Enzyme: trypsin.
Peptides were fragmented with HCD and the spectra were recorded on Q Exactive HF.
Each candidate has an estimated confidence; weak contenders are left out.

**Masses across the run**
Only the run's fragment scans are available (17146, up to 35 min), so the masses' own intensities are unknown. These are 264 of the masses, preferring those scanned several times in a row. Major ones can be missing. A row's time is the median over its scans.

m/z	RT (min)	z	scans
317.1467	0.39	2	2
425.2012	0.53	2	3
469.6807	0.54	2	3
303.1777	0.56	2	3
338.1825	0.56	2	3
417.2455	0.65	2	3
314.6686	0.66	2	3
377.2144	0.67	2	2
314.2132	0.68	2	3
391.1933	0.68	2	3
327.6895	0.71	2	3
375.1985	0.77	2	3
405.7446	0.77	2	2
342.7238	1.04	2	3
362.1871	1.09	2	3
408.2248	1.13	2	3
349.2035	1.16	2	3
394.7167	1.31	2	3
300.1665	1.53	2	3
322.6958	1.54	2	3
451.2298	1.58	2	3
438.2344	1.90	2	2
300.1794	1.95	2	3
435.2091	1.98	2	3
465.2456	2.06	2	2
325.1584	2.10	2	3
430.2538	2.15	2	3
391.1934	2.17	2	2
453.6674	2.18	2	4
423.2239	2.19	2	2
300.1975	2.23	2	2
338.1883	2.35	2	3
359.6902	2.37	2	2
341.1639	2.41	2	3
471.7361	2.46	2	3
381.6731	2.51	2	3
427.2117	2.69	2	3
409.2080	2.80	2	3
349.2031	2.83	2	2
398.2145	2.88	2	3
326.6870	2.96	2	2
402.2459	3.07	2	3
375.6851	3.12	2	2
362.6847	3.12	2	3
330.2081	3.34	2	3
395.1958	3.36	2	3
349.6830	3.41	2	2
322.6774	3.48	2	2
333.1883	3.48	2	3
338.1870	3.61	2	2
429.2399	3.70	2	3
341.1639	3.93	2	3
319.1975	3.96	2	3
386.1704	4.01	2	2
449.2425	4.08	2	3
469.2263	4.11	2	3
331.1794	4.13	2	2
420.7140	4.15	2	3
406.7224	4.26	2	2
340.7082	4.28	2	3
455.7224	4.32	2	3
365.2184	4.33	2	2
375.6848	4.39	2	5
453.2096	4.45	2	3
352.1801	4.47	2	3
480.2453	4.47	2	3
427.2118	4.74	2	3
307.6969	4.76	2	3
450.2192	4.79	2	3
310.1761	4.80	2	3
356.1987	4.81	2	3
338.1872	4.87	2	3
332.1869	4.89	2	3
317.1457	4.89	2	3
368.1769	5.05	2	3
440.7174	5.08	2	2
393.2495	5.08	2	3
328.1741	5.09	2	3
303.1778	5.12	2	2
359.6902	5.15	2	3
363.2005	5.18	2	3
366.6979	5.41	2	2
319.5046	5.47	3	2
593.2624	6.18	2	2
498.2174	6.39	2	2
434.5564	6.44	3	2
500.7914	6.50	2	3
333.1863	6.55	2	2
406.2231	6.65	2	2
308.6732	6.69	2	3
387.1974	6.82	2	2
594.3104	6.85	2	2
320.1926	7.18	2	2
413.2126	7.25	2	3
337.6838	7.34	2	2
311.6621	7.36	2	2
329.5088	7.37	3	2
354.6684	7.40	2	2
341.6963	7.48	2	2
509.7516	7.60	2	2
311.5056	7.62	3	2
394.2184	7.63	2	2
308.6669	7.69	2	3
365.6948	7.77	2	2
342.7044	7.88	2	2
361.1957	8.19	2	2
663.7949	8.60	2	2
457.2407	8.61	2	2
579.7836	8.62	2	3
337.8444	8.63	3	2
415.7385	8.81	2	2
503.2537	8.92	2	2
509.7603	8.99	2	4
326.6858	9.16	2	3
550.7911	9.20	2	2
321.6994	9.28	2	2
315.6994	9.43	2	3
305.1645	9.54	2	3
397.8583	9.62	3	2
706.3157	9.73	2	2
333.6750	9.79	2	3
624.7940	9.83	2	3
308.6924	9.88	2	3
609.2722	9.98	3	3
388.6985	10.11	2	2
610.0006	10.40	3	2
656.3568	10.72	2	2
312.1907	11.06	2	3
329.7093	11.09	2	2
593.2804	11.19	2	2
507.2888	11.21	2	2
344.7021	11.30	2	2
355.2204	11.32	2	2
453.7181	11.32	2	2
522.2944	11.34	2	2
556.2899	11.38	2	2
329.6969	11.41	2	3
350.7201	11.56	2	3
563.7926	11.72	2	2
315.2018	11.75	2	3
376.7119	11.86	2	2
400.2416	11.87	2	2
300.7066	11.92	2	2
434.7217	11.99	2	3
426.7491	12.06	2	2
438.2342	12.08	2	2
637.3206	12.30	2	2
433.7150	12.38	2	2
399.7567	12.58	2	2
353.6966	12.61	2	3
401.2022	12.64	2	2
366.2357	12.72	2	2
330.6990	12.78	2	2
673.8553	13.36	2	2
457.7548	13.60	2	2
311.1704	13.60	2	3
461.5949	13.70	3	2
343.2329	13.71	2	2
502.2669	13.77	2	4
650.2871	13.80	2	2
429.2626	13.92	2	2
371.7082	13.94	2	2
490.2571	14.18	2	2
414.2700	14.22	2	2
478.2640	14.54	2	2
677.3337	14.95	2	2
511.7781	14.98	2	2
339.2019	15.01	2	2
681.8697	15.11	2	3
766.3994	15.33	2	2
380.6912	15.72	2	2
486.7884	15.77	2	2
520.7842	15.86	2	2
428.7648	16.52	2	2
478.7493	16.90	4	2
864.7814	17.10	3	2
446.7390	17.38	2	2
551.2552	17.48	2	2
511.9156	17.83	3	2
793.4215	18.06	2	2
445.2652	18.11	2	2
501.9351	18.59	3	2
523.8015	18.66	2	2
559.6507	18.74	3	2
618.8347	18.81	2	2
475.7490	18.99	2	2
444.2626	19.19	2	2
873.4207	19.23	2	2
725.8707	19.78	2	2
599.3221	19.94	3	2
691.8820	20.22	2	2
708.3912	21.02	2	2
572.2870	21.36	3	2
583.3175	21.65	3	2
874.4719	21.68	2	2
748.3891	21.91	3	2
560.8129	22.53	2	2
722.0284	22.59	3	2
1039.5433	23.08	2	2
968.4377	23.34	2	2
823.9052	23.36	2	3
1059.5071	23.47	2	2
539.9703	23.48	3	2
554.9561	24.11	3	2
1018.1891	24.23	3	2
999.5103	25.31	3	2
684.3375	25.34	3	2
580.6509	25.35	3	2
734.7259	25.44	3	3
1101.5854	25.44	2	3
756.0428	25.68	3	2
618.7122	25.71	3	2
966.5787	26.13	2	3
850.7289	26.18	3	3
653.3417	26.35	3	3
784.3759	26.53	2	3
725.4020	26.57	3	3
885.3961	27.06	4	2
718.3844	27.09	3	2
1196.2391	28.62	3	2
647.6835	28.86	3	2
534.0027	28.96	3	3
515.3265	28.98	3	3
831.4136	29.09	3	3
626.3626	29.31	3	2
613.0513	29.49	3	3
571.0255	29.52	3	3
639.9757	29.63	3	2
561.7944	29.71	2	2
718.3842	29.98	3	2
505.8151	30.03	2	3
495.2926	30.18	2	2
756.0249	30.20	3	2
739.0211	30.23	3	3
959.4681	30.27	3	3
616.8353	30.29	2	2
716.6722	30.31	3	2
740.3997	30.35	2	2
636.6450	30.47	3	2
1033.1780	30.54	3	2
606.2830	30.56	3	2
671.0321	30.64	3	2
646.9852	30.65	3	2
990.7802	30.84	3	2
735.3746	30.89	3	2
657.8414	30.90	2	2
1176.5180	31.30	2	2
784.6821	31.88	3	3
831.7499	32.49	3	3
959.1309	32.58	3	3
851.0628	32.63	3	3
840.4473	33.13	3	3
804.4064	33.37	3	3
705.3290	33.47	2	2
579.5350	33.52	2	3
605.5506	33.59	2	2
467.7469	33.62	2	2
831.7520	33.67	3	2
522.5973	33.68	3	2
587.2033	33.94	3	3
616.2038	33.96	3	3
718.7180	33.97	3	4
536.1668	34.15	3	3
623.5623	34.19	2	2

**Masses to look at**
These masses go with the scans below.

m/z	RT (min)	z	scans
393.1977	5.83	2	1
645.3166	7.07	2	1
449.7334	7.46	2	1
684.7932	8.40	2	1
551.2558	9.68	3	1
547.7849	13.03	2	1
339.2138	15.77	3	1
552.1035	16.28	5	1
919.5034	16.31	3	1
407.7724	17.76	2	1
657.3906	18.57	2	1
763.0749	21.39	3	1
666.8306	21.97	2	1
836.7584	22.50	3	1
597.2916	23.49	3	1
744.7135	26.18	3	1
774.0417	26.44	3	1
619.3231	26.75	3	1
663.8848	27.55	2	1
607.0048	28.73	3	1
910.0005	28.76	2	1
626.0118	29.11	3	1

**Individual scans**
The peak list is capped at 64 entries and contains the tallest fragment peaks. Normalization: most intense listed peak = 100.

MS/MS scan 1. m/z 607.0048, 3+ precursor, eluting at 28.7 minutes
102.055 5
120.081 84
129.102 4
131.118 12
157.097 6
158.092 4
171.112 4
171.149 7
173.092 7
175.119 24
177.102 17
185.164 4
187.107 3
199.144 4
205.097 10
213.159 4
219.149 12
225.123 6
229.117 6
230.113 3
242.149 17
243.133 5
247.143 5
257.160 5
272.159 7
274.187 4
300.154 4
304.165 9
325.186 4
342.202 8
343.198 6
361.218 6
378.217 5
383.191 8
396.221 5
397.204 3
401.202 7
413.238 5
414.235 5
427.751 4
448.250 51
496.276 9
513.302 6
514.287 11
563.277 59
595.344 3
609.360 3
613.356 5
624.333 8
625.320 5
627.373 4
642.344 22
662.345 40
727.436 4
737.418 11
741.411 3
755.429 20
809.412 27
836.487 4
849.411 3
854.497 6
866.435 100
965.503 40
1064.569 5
Putative peptide: LQTAVELVVGFVDSSVR 0.99
Fragment annotation: y8 at 866.435, F immonium at 120.081, y5 at 563.277, y4 at 448.250, y9 at 965.503, y6 at 662.345, y7 at 809.412, y1 at 175.119, b6 at 642.344, b7 at 755.429, GF-CO internal at 177.102, b2 at 242.149, FV-CO internal at 219.149, b7-H2O at 737.418, GF internal at 205.097, b5-NH3 at 496.276, VGF internal at 304.165, VEL internal at 342.202, b6-H2O at 624.333, TAVE internal at 401.202, VV-CO internal at 171.149, TAV internal at 272.159, TA internal at 173.092, b8 at 854.497, b2-NH3 at 225.123, y3 at 361.218, VG internal at 157.097, b3 at 343.198, b5 at 513.302, VE internal at 229.117, y2-NH3 at 257.160, b6-NH3 at 625.320, y10 at 1064.569, E immonium at 102.055, FV internal at 247.143, EL internal at 243.133, b4 at 414.235, AVEL internal at 413.238, b4-H2O at 396.221, y2 at 274.187, b8-H2O at 836.487, b3-H2O at 325.186, VV internal at 199.144, VG-CO internal at 129.102, AVE internal at 300.154, LV internal at 213.159, y1-NH3 at 158.092, LV-CO internal at 185.164, AV internal at 171.112, a7 at 727.436, SV internal at 187.107, QT internal at 230.113, b4-NH3 at 397.204, y8-NH3 at 849.411

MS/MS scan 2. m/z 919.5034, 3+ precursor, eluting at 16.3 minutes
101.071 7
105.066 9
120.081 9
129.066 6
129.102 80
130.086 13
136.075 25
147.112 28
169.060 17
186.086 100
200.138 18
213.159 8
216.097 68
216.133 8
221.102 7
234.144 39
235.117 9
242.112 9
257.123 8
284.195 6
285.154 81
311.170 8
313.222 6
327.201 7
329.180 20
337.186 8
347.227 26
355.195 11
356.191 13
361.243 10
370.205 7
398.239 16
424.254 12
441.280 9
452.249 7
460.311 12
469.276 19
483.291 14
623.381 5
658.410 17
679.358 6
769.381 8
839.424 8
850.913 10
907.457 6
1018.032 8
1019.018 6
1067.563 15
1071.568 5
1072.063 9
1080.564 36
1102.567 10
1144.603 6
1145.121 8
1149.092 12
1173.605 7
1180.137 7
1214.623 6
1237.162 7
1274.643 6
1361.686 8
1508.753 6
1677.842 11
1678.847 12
Putative peptide: GQVLAKPGSIKPHTQFESEVYILSK 0.99
Fragment annotation: b2 at 186.086, b3 at 285.154, y1-H2O at 129.102, y2 at 234.144, y19++ at 1080.564, y1 at 147.112, y3 at 347.227, Y immonium at 136.075, b5 at 469.276, AK internal at 200.138, b2-NH3 at 169.060, b4 at 398.239, y9 at 1067.563, PGSIK internal at 483.291, y1-NH3 at 130.086, y14 isotope at 1678.847, b21++ at 1149.092, y4 at 460.311, PGSI internal at 355.195, y14 at 1677.842, F immonium at 120.081, a5 at 441.280, PH internal at 235.117, PGS internal at 242.112, y19-NH3++ at 1072.063, y2-H2O at 216.133, b19++ at 1018.032, VL internal at 213.159, y14++ at 839.424, y21++ at 1180.137, KPGS internal at 370.205, Q immonium at 101.071, b5-NH3 at 452.249, LAK internal at 313.222, y10 at 1214.623, VLA internal at 284.195, y20++ at 1144.603, y19-H2O++ at 1071.568

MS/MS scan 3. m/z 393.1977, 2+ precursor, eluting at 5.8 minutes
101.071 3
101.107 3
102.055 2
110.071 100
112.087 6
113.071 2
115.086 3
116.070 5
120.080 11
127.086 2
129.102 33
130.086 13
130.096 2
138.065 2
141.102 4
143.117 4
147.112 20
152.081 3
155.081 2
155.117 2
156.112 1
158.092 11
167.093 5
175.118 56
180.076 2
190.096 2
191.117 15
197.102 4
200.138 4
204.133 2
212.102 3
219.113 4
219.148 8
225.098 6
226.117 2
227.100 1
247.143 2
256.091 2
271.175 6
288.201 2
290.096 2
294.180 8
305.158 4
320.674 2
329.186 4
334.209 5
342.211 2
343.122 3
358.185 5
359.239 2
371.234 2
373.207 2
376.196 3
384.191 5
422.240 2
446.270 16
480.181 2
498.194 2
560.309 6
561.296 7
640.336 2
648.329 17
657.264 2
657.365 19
Putative peptide: HSDSALR 0.99
Fragment annotation: H immonium at 110.071, y1 at 175.118, y6 at 648.329, y4 at 446.270, y1-NH3 at 158.092, y5 at 561.296, b2 at 225.098, R-NH3 immonium at 112.087, y2-NH3 at 271.175, precursor-H2O++ at 384.191, a2 at 197.102, y3 at 359.239, y3-NH3 at 342.211, b5-H2O at 480.181, SDS internal at 290.096, y2 at 288.201, b5 at 498.194

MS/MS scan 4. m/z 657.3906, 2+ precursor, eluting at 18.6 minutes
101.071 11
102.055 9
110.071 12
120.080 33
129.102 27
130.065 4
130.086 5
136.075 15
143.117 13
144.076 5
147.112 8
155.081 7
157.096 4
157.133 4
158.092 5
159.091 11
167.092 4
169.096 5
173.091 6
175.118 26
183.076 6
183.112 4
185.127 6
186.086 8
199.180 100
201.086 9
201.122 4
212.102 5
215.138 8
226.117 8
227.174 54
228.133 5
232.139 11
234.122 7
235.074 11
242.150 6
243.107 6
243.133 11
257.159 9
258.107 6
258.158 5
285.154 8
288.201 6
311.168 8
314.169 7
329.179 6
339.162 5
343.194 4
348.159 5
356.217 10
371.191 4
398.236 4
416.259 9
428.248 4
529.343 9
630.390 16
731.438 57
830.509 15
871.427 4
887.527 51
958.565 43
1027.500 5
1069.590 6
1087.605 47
Putative peptide: LLEAGVTTIQLR 0.99
Fragment annotation: a2 at 199.180, y6 at 731.438, b2 at 227.174, y8 at 887.527, y10 at 1087.605, y9 at 958.565, GV-CO internal at 129.102, y1 at 175.118, y5 at 630.390, y7 at 830.509, Q immonium at 101.071, LE internal at 243.133, b3 at 356.217, y3 at 416.259, y4 at 529.343, EA internal at 201.086, E immonium at 102.055, TI internal at 215.138, LEA internal at 314.169, EA-H2O internal at 183.076, EA-CO internal at 173.091, IQ internal at 242.150, y2 at 288.201, EAG internal at 258.107, y10-H2O at 1069.590, AGVT internal at 329.179, AGV internal at 228.133, y1-NH3 at 158.092, GV internal at 157.096, TIQ internal at 343.194, VT internal at 201.122, VT-H2O internal at 183.112, LEAG internal at 371.191

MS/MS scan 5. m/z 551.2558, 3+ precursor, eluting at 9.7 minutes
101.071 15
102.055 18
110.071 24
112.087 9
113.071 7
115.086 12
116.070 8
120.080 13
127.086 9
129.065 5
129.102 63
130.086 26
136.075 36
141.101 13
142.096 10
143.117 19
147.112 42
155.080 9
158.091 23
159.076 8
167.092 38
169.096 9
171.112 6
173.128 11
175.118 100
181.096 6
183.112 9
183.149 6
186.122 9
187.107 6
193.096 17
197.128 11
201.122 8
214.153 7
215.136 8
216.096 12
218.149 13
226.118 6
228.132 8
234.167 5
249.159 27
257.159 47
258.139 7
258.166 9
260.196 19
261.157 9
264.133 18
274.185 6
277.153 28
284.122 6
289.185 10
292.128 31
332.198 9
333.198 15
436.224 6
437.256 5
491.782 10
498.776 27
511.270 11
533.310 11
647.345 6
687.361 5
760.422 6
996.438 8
Putative peptide: unassigned

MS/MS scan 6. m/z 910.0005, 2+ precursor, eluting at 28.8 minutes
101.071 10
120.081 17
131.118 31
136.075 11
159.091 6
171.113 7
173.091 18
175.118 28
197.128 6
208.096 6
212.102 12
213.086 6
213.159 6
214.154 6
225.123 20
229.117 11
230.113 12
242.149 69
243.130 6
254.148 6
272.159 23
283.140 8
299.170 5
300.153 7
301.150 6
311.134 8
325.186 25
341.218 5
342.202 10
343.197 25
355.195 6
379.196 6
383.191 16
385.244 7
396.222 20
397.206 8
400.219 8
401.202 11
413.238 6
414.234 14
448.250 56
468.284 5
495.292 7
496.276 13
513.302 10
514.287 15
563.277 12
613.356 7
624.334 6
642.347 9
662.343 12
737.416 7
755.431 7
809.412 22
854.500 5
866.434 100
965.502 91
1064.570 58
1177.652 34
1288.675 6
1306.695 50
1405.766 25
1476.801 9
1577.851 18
The same neutral mass as scan 1, in a different charge state and at about the same time. Shared peaks include that scan's y1, y4, y5, y6, y7, y8, y9 and y10.
Putative peptide: LQTAVELVVGFVDSSVR 0.99
Fragment annotation: y8 at 866.434, y9 at 965.502, b2 at 242.149, y10 at 1064.570, y4 at 448.250, y12 at 1306.695, y11 at 1177.652, y1 at 175.118, b3-H2O at 325.186, b3 at 343.197, y13 at 1405.766, TAV internal at 272.159, y7 at 809.412, b4-H2O at 396.222, b2-NH3 at 225.123, y15 at 1577.851, TA internal at 173.091, F immonium at 120.081, b4 at 414.234, b5-NH3 at 496.276, y5 at 563.277, QT internal at 230.113, QT-H2O internal at 212.102, y6 at 662.343, VE internal at 229.117, TAVE internal at 401.202, Q immonium at 101.071, VEL internal at 342.202, b5 at 513.302, b6 at 642.347, y14 at 1476.801, QTAV internal at 400.219, b4-NH3 at 397.206, QTA-H2O internal at 283.140, b7-H2O at 737.416, AVE internal at 300.153, b5-H2O at 495.292, AV internal at 171.113, b7 at 755.431, AVEL internal at 413.238, LV internal at 213.159, b6-H2O at 624.334, QTA internal at 301.150, TAV-H2O internal at 254.148, y12-H2O at 1288.675, a2 at 214.154, b8 at 854.500

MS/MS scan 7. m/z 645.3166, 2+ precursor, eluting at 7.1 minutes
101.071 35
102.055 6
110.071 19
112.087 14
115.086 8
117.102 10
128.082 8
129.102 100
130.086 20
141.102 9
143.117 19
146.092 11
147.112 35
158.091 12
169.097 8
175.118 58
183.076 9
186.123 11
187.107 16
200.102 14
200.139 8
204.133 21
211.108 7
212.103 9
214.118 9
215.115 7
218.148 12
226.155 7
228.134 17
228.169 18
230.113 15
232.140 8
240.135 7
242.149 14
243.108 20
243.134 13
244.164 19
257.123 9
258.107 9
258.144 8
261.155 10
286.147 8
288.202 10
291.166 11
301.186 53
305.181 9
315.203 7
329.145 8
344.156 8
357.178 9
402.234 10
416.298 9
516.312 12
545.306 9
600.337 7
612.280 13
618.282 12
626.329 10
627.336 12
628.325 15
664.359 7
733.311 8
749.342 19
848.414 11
Putative peptide: IEAQVHGGGHER 0.90
Fragment annotation: y1 at 175.118, Q immonium at 101.071, y7 at 749.342, H immonium at 110.071, R-NH3 immonium at 112.087, y6 at 612.280, b2 at 243.134, y1-NH3 at 158.091, y8 at 848.414, y2-H2O at 286.147, E immonium at 102.055

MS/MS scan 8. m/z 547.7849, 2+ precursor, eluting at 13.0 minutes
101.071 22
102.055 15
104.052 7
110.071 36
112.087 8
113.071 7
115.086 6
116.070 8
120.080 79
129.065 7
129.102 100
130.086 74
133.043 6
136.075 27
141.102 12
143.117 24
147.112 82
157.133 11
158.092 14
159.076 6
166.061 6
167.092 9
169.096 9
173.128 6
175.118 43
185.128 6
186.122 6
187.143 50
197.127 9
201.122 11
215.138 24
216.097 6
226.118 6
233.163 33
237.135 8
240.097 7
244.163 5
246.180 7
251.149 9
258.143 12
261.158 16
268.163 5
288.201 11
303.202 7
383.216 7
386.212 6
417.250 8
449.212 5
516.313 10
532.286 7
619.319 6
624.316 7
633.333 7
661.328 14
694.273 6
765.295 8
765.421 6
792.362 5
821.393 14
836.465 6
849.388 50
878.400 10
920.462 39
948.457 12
Putative peptide: FLRDEMGVK 0.99
Fragment annotation: y1-H2O at 129.102, y1 at 147.112, F immonium at 120.080, y1-NH3 at 130.086, b7 at 849.388, a8 at 920.462, a2 at 233.163, b2 at 261.158, E immonium at 102.055, b5 at 661.328, a7 at 821.393, b8 at 948.457, R-NH3 immonium at 112.087, y2 at 246.180, a5 at 633.333, y3 at 303.202, M immonium at 104.052, b4 at 532.286, b6 at 792.362

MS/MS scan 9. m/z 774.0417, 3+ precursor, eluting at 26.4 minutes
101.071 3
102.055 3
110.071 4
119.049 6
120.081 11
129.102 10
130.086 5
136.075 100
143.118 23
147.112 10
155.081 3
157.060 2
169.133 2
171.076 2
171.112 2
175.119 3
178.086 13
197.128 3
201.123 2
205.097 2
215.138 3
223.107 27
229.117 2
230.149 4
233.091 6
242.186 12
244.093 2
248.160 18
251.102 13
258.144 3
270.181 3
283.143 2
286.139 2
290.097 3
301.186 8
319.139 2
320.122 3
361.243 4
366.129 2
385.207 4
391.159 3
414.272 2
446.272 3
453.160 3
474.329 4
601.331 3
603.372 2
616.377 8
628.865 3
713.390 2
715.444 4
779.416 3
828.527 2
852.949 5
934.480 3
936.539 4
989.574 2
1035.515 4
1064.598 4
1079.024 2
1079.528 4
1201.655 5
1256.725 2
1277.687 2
Putative peptide: YSSDYFDQLHQYAVELITK 0.99
Fragment annotation: Y immonium at 136.075, a2 at 223.107, AV-CO internal at 143.118, y2 at 248.160, b2 at 251.102, F immonium at 120.081, y1 at 147.112, y1-H2O at 129.102, b2-H2O at 233.091, y14++ at 852.949, y1-NH3 at 130.086, y10 at 1201.655, y3 at 361.243, H immonium at 110.071, y2-H2O at 230.149, y18++ isotope at 1079.528, y8 at 936.539, y4 at 474.329, y17++ at 1035.515, y9 at 1064.598, b3-H2O at 320.122, y13++ at 779.416, y15++ at 934.480, Q immonium at 101.071, IT-H2O internal at 197.128, y10++ at 601.331, b4 at 453.160, IT internal at 215.138, SSD internal at 290.097, E immonium at 102.055, FDQ internal at 391.159, y18++ at 1079.024, y5 at 603.372, VE internal at 229.117, DQ internal at 244.093, VE-CO internal at 201.123, AV internal at 171.112, SDY internal at 366.129, y12-NH3++ at 713.390

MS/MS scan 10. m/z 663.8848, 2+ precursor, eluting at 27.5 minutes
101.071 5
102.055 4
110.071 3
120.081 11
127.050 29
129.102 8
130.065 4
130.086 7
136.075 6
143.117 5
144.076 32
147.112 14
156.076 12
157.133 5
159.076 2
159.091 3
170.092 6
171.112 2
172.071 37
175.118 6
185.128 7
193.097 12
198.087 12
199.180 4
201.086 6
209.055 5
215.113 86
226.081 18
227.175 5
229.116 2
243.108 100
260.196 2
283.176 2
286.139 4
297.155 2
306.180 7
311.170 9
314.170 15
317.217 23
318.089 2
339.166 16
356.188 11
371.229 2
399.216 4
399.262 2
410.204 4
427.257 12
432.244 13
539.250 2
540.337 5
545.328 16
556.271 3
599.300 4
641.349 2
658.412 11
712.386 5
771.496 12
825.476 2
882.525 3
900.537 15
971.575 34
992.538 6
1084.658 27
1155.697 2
Putative peptide: (cam)-NALAELIIDGIK 0.60
Fragment annotation: b2 at 243.108, a2 at 215.113, b1 at 172.071, y9 at 971.575, a1 at 144.076, y10 at 1084.658, y3 at 317.217, b2-NH3 at 226.081, b3-NH3 at 339.166, y5 at 545.328, y8 at 900.537, LAE internal at 314.170, y1 at 147.112, y4 at 432.244, y7 at 771.496, LAEL internal at 427.257, y6 at 658.412, b3 at 356.188, y1-H2O at 129.102, AL internal at 185.128, y1-NH3 at 130.086, b9-H2O at 992.538, AE internal at 201.086, AL-CO internal at 157.133, GI-CO internal at 143.117, LI internal at 227.175, IDG internal at 286.139, LI-CO internal at 199.180, E immonium at 102.055, b4-NH3 at 410.204, b5 at 556.271, y8-H2O at 882.525, ID internal at 229.116, b5-NH3 at 539.250, y2 at 260.196, y11 at 1155.697, GI internal at 171.112

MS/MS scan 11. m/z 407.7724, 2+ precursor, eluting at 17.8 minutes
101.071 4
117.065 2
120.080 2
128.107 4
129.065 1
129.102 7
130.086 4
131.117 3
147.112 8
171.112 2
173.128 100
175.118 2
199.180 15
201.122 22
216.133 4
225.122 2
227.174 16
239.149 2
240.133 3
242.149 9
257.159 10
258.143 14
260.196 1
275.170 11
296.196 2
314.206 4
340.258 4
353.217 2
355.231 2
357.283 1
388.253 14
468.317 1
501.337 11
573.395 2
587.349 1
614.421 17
Putative peptide: SLLLLQK 0.80
Fragment annotation: a2 at 173.128, b2 at 201.122, y5 at 614.421, LL internal at 227.174, LL-CO internal at 199.180, y2-NH3 at 258.143, y3 at 388.253, y2 at 275.170, y4 at 501.337, y2-H2O at 257.159, LQ internal at 242.149, y1 at 147.112, y1-H2O at 129.102, Q immonium at 101.071, b3 at 314.206, y1-NH3 at 130.086, LLL internal at 340.258, LLQ internal at 355.231, b3-H2O at 296.196, LLLQ internal at 468.317

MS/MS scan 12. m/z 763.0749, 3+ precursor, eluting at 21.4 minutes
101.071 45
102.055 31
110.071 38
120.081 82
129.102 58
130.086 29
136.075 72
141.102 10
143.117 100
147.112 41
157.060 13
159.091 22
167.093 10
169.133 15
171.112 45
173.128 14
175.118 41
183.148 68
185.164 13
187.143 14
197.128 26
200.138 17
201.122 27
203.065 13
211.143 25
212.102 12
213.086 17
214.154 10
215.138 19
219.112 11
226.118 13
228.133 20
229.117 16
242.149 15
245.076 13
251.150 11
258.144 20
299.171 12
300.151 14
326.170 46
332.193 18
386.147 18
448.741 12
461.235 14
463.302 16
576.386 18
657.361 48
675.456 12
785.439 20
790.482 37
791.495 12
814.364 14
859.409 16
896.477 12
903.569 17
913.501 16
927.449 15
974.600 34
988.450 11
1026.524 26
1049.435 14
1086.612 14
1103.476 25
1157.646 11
Putative peptide: VLLHLVDIAPIDESDPVENAK 0.99
Fragment annotation: y1-H2O at 129.102, y6 at 657.361, PID internal at 326.170, y1 at 147.112, H immonium at 110.071, b7 at 790.482, b9 at 974.600, E immonium at 102.055, y1-NH3 at 130.086, y2-NH3 at 201.122, b19-H2O++ at 1026.524, y10 at 1103.476, y3 at 332.193, b5 at 576.386, b8 at 903.569, y2-H2O at 200.138, b4 at 463.302, y8 at 859.409, y4 at 461.235, a2 at 185.164, b6 at 675.456, y9 at 988.450

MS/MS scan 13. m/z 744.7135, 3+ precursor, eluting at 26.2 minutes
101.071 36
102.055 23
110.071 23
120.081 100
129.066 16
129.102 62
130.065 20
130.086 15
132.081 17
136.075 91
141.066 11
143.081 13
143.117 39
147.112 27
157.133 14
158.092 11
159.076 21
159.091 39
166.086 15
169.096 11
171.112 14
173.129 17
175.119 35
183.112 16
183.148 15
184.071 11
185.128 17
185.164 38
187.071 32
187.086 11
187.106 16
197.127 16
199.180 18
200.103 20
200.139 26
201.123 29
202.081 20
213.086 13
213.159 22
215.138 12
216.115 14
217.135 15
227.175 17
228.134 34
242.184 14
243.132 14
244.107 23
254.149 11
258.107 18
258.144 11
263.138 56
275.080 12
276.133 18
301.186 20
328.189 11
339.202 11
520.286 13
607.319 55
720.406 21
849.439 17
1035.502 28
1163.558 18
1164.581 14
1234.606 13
Putative peptide: GWGESVIIGVAGAGEEISTRPF 0.90
Fragment annotation: F immonium at 120.081, y2 at 263.138, y5 at 607.319, W immonium at 159.091, GVA internal at 228.134, y9 at 1035.502, b2 at 244.107, E immonium at 102.055, y6 at 720.406, AGA internal at 200.103, y11 at 1163.558, AGE internal at 258.107, y7 at 849.439, y1 at 166.086, a2 at 216.115, y4 at 520.286, y12 at 1234.606

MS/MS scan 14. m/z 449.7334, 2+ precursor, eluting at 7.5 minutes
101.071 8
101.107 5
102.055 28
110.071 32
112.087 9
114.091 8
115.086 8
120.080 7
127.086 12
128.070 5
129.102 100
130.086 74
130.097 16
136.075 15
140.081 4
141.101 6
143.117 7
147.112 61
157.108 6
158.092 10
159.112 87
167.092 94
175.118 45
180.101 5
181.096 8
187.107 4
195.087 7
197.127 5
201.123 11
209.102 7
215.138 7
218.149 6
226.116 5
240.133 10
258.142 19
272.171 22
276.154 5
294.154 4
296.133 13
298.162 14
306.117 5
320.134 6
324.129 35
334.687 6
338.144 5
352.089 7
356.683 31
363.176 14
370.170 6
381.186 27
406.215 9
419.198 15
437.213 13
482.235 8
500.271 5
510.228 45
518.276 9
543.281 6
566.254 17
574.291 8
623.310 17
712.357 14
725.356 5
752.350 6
Putative peptide: SVH(cam)ELEK 0.90
Fragment annotation: y1-H2O at 129.102, a2 at 159.112, y1-NH3 at 130.086, y1 at 147.112, b4 at 510.228, H(cam)E internal at 324.129, H immonium at 110.071, y5++ at 356.683, E immonium at 102.055, b3 at 381.186, y2-H2O at 258.142, b5 at 623.310, H(cam)ELE internal at 566.254, H(cam)EL-H2O internal at 419.198, b3-H2O at 363.176, y5 at 712.357, H(cam)EL internal at 437.213, H(cam)E-CO internal at 296.133, y6++ at 406.215, y4 at 518.276, a4 at 482.235, b6 at 752.350, y4-H2O at 500.271, K immonium at 101.107, y2 at 276.154, H(cam)E-H2O internal at 306.117, VH(cam) internal at 294.154, b2 at 187.107

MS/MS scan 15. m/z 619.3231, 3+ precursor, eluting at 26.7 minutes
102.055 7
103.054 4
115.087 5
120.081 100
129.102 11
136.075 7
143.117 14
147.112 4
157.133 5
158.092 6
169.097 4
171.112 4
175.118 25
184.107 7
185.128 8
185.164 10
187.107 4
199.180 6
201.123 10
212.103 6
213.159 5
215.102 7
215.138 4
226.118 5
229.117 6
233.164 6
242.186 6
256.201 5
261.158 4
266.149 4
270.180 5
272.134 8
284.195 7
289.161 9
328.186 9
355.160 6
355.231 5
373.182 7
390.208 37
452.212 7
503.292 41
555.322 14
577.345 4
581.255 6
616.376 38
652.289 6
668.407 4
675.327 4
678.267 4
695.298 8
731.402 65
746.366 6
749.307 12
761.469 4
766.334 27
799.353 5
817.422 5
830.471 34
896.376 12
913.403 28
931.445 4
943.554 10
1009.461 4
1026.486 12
Putative peptide: NPPAGEEAFLVDLITNR 0.99
Fragment annotation: F immonium at 120.081, y6 at 731.402, y4 at 503.292, y5 at 616.376, y3 at 390.208, y7 at 830.471, b9 at 913.403, b8 at 766.334, y1 at 175.118, b10 at 1026.486, b9-NH3 at 896.376, b8-NH3 at 749.307, DL-CO internal at 201.123, LV-CO internal at 185.164, y8 at 943.554, y2 at 289.161, LVD internal at 328.186, b7 at 695.298, y2-NH3 at 272.134, PPAGE internal at 452.212, a2 at 184.107, y3-NH3 at 373.182, VD internal at 215.102, E immonium at 102.055, b2 at 212.103, PPAGEE internal at 581.255, FL-CO internal at 233.164, PAGE internal at 355.160, DL internal at 229.117, y1-NH3 at 158.092, PAG internal at 226.118, LV internal at 213.159, IT internal at 215.138, PPA internal at 266.149, b10-NH3 at 1009.461, VD-CO internal at 187.107, FL internal at 261.158, b7-NH3 at 678.267, PA internal at 169.097

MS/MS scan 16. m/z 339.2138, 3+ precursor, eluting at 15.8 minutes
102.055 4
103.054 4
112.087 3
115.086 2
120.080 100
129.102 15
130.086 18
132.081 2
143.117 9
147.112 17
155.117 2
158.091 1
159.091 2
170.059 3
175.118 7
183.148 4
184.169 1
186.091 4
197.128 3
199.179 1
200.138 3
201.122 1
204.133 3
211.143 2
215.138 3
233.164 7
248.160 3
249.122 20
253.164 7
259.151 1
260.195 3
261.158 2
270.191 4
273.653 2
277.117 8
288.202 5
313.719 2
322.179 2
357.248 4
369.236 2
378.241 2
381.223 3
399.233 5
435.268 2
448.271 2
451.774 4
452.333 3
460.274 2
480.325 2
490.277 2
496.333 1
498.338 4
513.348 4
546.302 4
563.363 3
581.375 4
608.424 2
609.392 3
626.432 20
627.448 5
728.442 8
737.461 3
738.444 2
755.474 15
Putative peptide: IFEIRPIK 0.99
Fragment annotation: F immonium at 120.080, y5 at 626.432, FE-CO internal at 249.122, y1-NH3 at 130.086, y1 at 147.112, y1-H2O at 129.102, y6 at 755.474, FE internal at 277.117, a2 at 233.164, EIR internal at 399.233, y4 at 513.348, PI-CO internal at 183.148, IR internal at 270.191, y7++ at 451.774, E immonium at 102.055, FEIR internal at 546.302, y3 at 357.248, EIR-H2O internal at 381.223, y6-H2O at 737.461, y2 at 260.195, R-NH3 immonium at 112.087, y5++ at 313.719, y6-H2O++ at 369.236, y6++ at 378.241, b7++ at 435.268, b2 at 261.158, PI internal at 211.143, IRPI internal at 480.325

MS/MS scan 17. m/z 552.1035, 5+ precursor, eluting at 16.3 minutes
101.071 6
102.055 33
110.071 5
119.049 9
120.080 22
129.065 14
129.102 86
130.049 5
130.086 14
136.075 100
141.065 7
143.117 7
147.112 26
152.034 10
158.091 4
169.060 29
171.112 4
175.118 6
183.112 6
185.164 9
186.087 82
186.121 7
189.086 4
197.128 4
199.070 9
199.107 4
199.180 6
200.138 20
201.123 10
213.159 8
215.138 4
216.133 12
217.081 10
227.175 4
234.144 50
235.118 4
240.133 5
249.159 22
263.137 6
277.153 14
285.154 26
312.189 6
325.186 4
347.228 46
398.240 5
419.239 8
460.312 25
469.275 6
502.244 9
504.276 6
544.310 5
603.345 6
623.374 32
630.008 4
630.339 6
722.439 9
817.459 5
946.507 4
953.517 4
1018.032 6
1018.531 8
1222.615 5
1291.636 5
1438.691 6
Same neutral mass as scan 2, in a different charge state and at about the same time. The peaks in common include scan 2's b3, b4, b5, b19++, y1, y2, y3 and y4.
Putative peptide: GQVLAKPGSIKPHTQFESEVYILSK 0.90
Fragment annotation: Y immonium at 136.075, y1-H2O at 129.102, b2 at 186.087, y2 at 234.144, y3 at 347.228, E immonium at 102.055, y5 at 623.374, b2-NH3 at 169.060, y1 at 147.112, b3 at 285.154, y4 at 460.312, F immonium at 120.080, YI-CO internal at 249.159, AK internal at 200.138, YI internal at 277.153, y1-NH3 at 130.086, y2-H2O at 216.133, ES internal at 217.081, SI internal at 201.123, ES-H2O internal at 199.070, y6 at 722.439, VL-CO internal at 185.164, VL internal at 213.159, b19++ isotope at 1018.531, b5 at 469.275, IL-CO internal at 199.180, SI-H2O internal at 183.112, y5++ at 312.189, VY internal at 263.137, Q immonium at 101.071, b19++ at 1018.032, H immonium at 110.071, b4 at 398.240, PH internal at 235.118, ES-CO internal at 189.086, b18++ at 953.517, IL internal at 227.175, a2 at 158.091

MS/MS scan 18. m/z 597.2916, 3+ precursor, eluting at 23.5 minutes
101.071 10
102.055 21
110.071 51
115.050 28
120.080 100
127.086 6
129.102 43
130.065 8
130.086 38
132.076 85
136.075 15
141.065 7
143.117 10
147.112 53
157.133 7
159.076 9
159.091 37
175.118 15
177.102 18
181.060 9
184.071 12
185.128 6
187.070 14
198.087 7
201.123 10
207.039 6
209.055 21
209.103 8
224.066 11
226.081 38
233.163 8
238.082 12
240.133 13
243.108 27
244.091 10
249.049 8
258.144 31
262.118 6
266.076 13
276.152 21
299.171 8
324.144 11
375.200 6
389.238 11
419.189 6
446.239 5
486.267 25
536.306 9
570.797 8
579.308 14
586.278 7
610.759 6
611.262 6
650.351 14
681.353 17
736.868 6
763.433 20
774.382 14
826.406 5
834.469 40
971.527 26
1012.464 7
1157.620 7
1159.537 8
Putative peptide: NQGEGFWHALNFLEK 0.99
Fragment annotation: F immonium at 120.080, y1 at 147.112, H immonium at 110.071, y1-H2O at 129.102, y7 at 834.469, b2-NH3 at 226.081, y1-NH3 at 130.086, W immonium at 159.091, y2-H2O at 258.144, b2 at 243.108, y8 at 971.527, y8++ at 486.267, E immonium at 102.055, y2 at 276.152, y6 at 763.433, y11++ at 681.353, y13++ at 774.382, y9++ at 579.308, GE internal at 187.070, y5 at 650.351, y3 at 389.238, WH internal at 324.144, Q immonium at 101.071, GEG internal at 244.091, y4 at 536.306, GE-CO internal at 159.076, HA internal at 209.103, y9-NH3++ at 570.797, ALN internal at 299.171, AL-CO internal at 157.133, NF internal at 262.118, AL internal at 185.128, y12-H2O++ at 736.868, LNF internal at 375.200, ALNF internal at 446.239

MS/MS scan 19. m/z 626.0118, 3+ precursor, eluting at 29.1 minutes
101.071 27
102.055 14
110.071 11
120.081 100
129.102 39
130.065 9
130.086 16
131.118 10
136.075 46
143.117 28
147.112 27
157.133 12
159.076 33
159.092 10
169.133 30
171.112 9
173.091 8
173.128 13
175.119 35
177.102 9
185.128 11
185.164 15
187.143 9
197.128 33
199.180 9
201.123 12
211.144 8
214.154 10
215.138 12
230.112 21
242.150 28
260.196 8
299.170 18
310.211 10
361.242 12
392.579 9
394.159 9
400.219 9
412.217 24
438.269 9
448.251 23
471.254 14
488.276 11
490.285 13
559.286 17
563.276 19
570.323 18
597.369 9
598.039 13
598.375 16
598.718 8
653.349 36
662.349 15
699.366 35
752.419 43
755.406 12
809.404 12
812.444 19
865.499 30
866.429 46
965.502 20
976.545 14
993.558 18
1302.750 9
Relative to scan 1, the neutral mass is about 57.02 Da heavier. Recurring here: that scan's y1, y4, y5, y6, y7, y8 and y9. Moved by the same mass: scan 1's b2 to 299.170, b3 to 400.219, b4 to 471.254, b5 to 570.323, b6 to 699.366.
Putative peptide: (cam)-LQTAVELVVGFVDSSVR 0.90
Fragment annotation: F immonium at 120.081, y8 at 866.429, y1 at 175.119, b6 at 699.366, a1 at 143.117, Q immonium at 101.071, y4 at 448.251, y9 at 965.502, b7 at 812.444, y5 at 563.276, b2 at 299.170, b9-NH3 at 993.558, b5 at 570.323, y6 at 662.349, b4 at 471.254, E immonium at 102.055, y7 at 809.404, b3 at 400.219, b1 at 171.112

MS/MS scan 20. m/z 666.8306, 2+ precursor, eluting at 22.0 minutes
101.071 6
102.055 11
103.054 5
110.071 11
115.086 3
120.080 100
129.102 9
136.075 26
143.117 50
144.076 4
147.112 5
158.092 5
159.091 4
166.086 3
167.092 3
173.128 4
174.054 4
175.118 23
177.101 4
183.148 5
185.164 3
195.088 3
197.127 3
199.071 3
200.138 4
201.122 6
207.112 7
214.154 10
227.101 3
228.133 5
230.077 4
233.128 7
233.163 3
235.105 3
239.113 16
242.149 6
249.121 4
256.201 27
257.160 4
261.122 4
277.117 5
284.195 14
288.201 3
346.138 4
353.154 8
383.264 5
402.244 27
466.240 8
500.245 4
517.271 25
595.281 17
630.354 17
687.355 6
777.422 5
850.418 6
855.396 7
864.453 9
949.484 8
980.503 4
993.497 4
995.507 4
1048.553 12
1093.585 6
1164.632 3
Putative peptide: not identified

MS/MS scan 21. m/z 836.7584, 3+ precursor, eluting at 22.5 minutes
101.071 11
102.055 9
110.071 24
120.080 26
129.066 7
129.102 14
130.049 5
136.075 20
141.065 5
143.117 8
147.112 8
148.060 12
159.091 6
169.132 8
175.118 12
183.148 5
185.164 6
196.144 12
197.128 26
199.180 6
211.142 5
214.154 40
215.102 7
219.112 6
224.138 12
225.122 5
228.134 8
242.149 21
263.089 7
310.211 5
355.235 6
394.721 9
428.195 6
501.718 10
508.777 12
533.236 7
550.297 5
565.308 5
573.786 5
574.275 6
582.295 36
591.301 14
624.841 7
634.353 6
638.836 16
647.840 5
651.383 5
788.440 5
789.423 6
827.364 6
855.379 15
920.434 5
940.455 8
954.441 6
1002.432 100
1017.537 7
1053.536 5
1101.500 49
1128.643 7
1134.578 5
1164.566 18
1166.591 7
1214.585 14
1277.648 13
Putative peptide: QLINTVHIDM(ox)LIVPLRDEEDE 0.90
Fragment annotation: y8 at 1002.432, y9 at 1101.500, a2 at 214.154, b10-H2O++ at 582.295, VP internal at 197.128, H immonium at 110.071, b2 at 242.149, b10-NH3 at 1164.566, b11-H2O++ at 638.836, b10++ at 591.301, y10 at 1214.585, b11-NH3 at 1277.648, b2-H2O at 224.138, b9-H2O++ at 508.777, y1 at 148.060, a1 at 101.071, y8++ at 501.718, E immonium at 102.055, b7-H2O++ at 394.721, IN internal at 228.134, VP-CO internal at 169.132, b9-NH3 at 1017.537, y2 at 263.089, b7-NH3 at 789.423, b3 at 355.235, PL-CO internal at 183.148, y1-H2O at 130.049, PL internal at 211.142, y15++ at 920.434, b7-H2O at 788.440, b11++ at 647.840, b6-H2O at 651.383, IVP internal at 310.211, b2-NH3 at 225.122

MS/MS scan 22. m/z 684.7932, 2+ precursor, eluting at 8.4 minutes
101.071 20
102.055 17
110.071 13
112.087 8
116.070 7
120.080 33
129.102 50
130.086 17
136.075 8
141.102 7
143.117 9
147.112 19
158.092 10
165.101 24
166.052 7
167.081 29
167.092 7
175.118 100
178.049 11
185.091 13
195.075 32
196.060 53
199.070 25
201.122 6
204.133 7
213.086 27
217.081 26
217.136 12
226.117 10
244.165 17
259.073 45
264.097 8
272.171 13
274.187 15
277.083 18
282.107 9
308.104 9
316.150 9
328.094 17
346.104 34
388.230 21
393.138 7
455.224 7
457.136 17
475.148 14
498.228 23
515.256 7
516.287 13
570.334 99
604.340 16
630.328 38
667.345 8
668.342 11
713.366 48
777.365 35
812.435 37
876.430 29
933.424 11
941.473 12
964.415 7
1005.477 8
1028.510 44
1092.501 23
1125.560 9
Putative peptide: EM(ox)SEVM(ox)NQNVR 0.99
Fragment annotation: y1 at 175.118, y6-CH4SO at 713.366, b2-H2O at 259.073, y9-CH4SO at 1028.510, y5 at 630.328, y7-CH4SO at 812.435, y6 at 777.365, b3-H2O at 346.104, y7 at 876.430, b2-CH4SO at 213.086, y9 at 1092.501, y3 at 388.230, Q immonium at 101.071, b2 at 277.083, a1 at 102.055, y2 at 274.187, b4-H2O at 475.148, y4 at 516.287, y8-CH4SO at 941.473, y1-NH3 at 158.092, SEV internal at 316.150, R-NH3 immonium at 112.087, y8 at 1005.477

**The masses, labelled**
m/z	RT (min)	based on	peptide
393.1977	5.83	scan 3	HSDSALR
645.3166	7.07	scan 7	IEAQVHGGGHER
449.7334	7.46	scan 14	SVH(cam)ELEK
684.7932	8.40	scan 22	EM(ox)SEVM(ox)NQNVR
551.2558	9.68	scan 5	unlabelled
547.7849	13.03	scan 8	FLRDEMGVK
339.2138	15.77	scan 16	IFEIRPIK
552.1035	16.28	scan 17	GQVLAKPGSIKPHTQFESEVYILSK
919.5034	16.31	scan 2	GQVLAKPGSIKPHTQFESEVYILSK
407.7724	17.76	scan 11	SLLLLQK (uncertain)
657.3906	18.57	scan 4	LLEAGVTTIQLR
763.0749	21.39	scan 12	VLLHLVDIAPIDESDPVENAK
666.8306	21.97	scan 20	unlabelled
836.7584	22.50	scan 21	QLINTVHIDM(ox)LIVPLRDEEDE
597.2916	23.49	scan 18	NQGEGFWHALNFLEK
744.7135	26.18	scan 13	GWGESVIIGVAGAGEEISTRPF
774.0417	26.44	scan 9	YSSDYFDQLHQYAVELITK
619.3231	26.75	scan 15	NPPAGEEAFLVDLITNR
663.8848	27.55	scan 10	(cam)-NALAELIIDGIK (uncertain)
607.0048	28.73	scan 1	LQTAVELVVGFVDSSVR
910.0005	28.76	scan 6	LQTAVELVVGFVDSSVR
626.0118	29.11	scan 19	(cam)-LQTAVELVVGFVDSSVR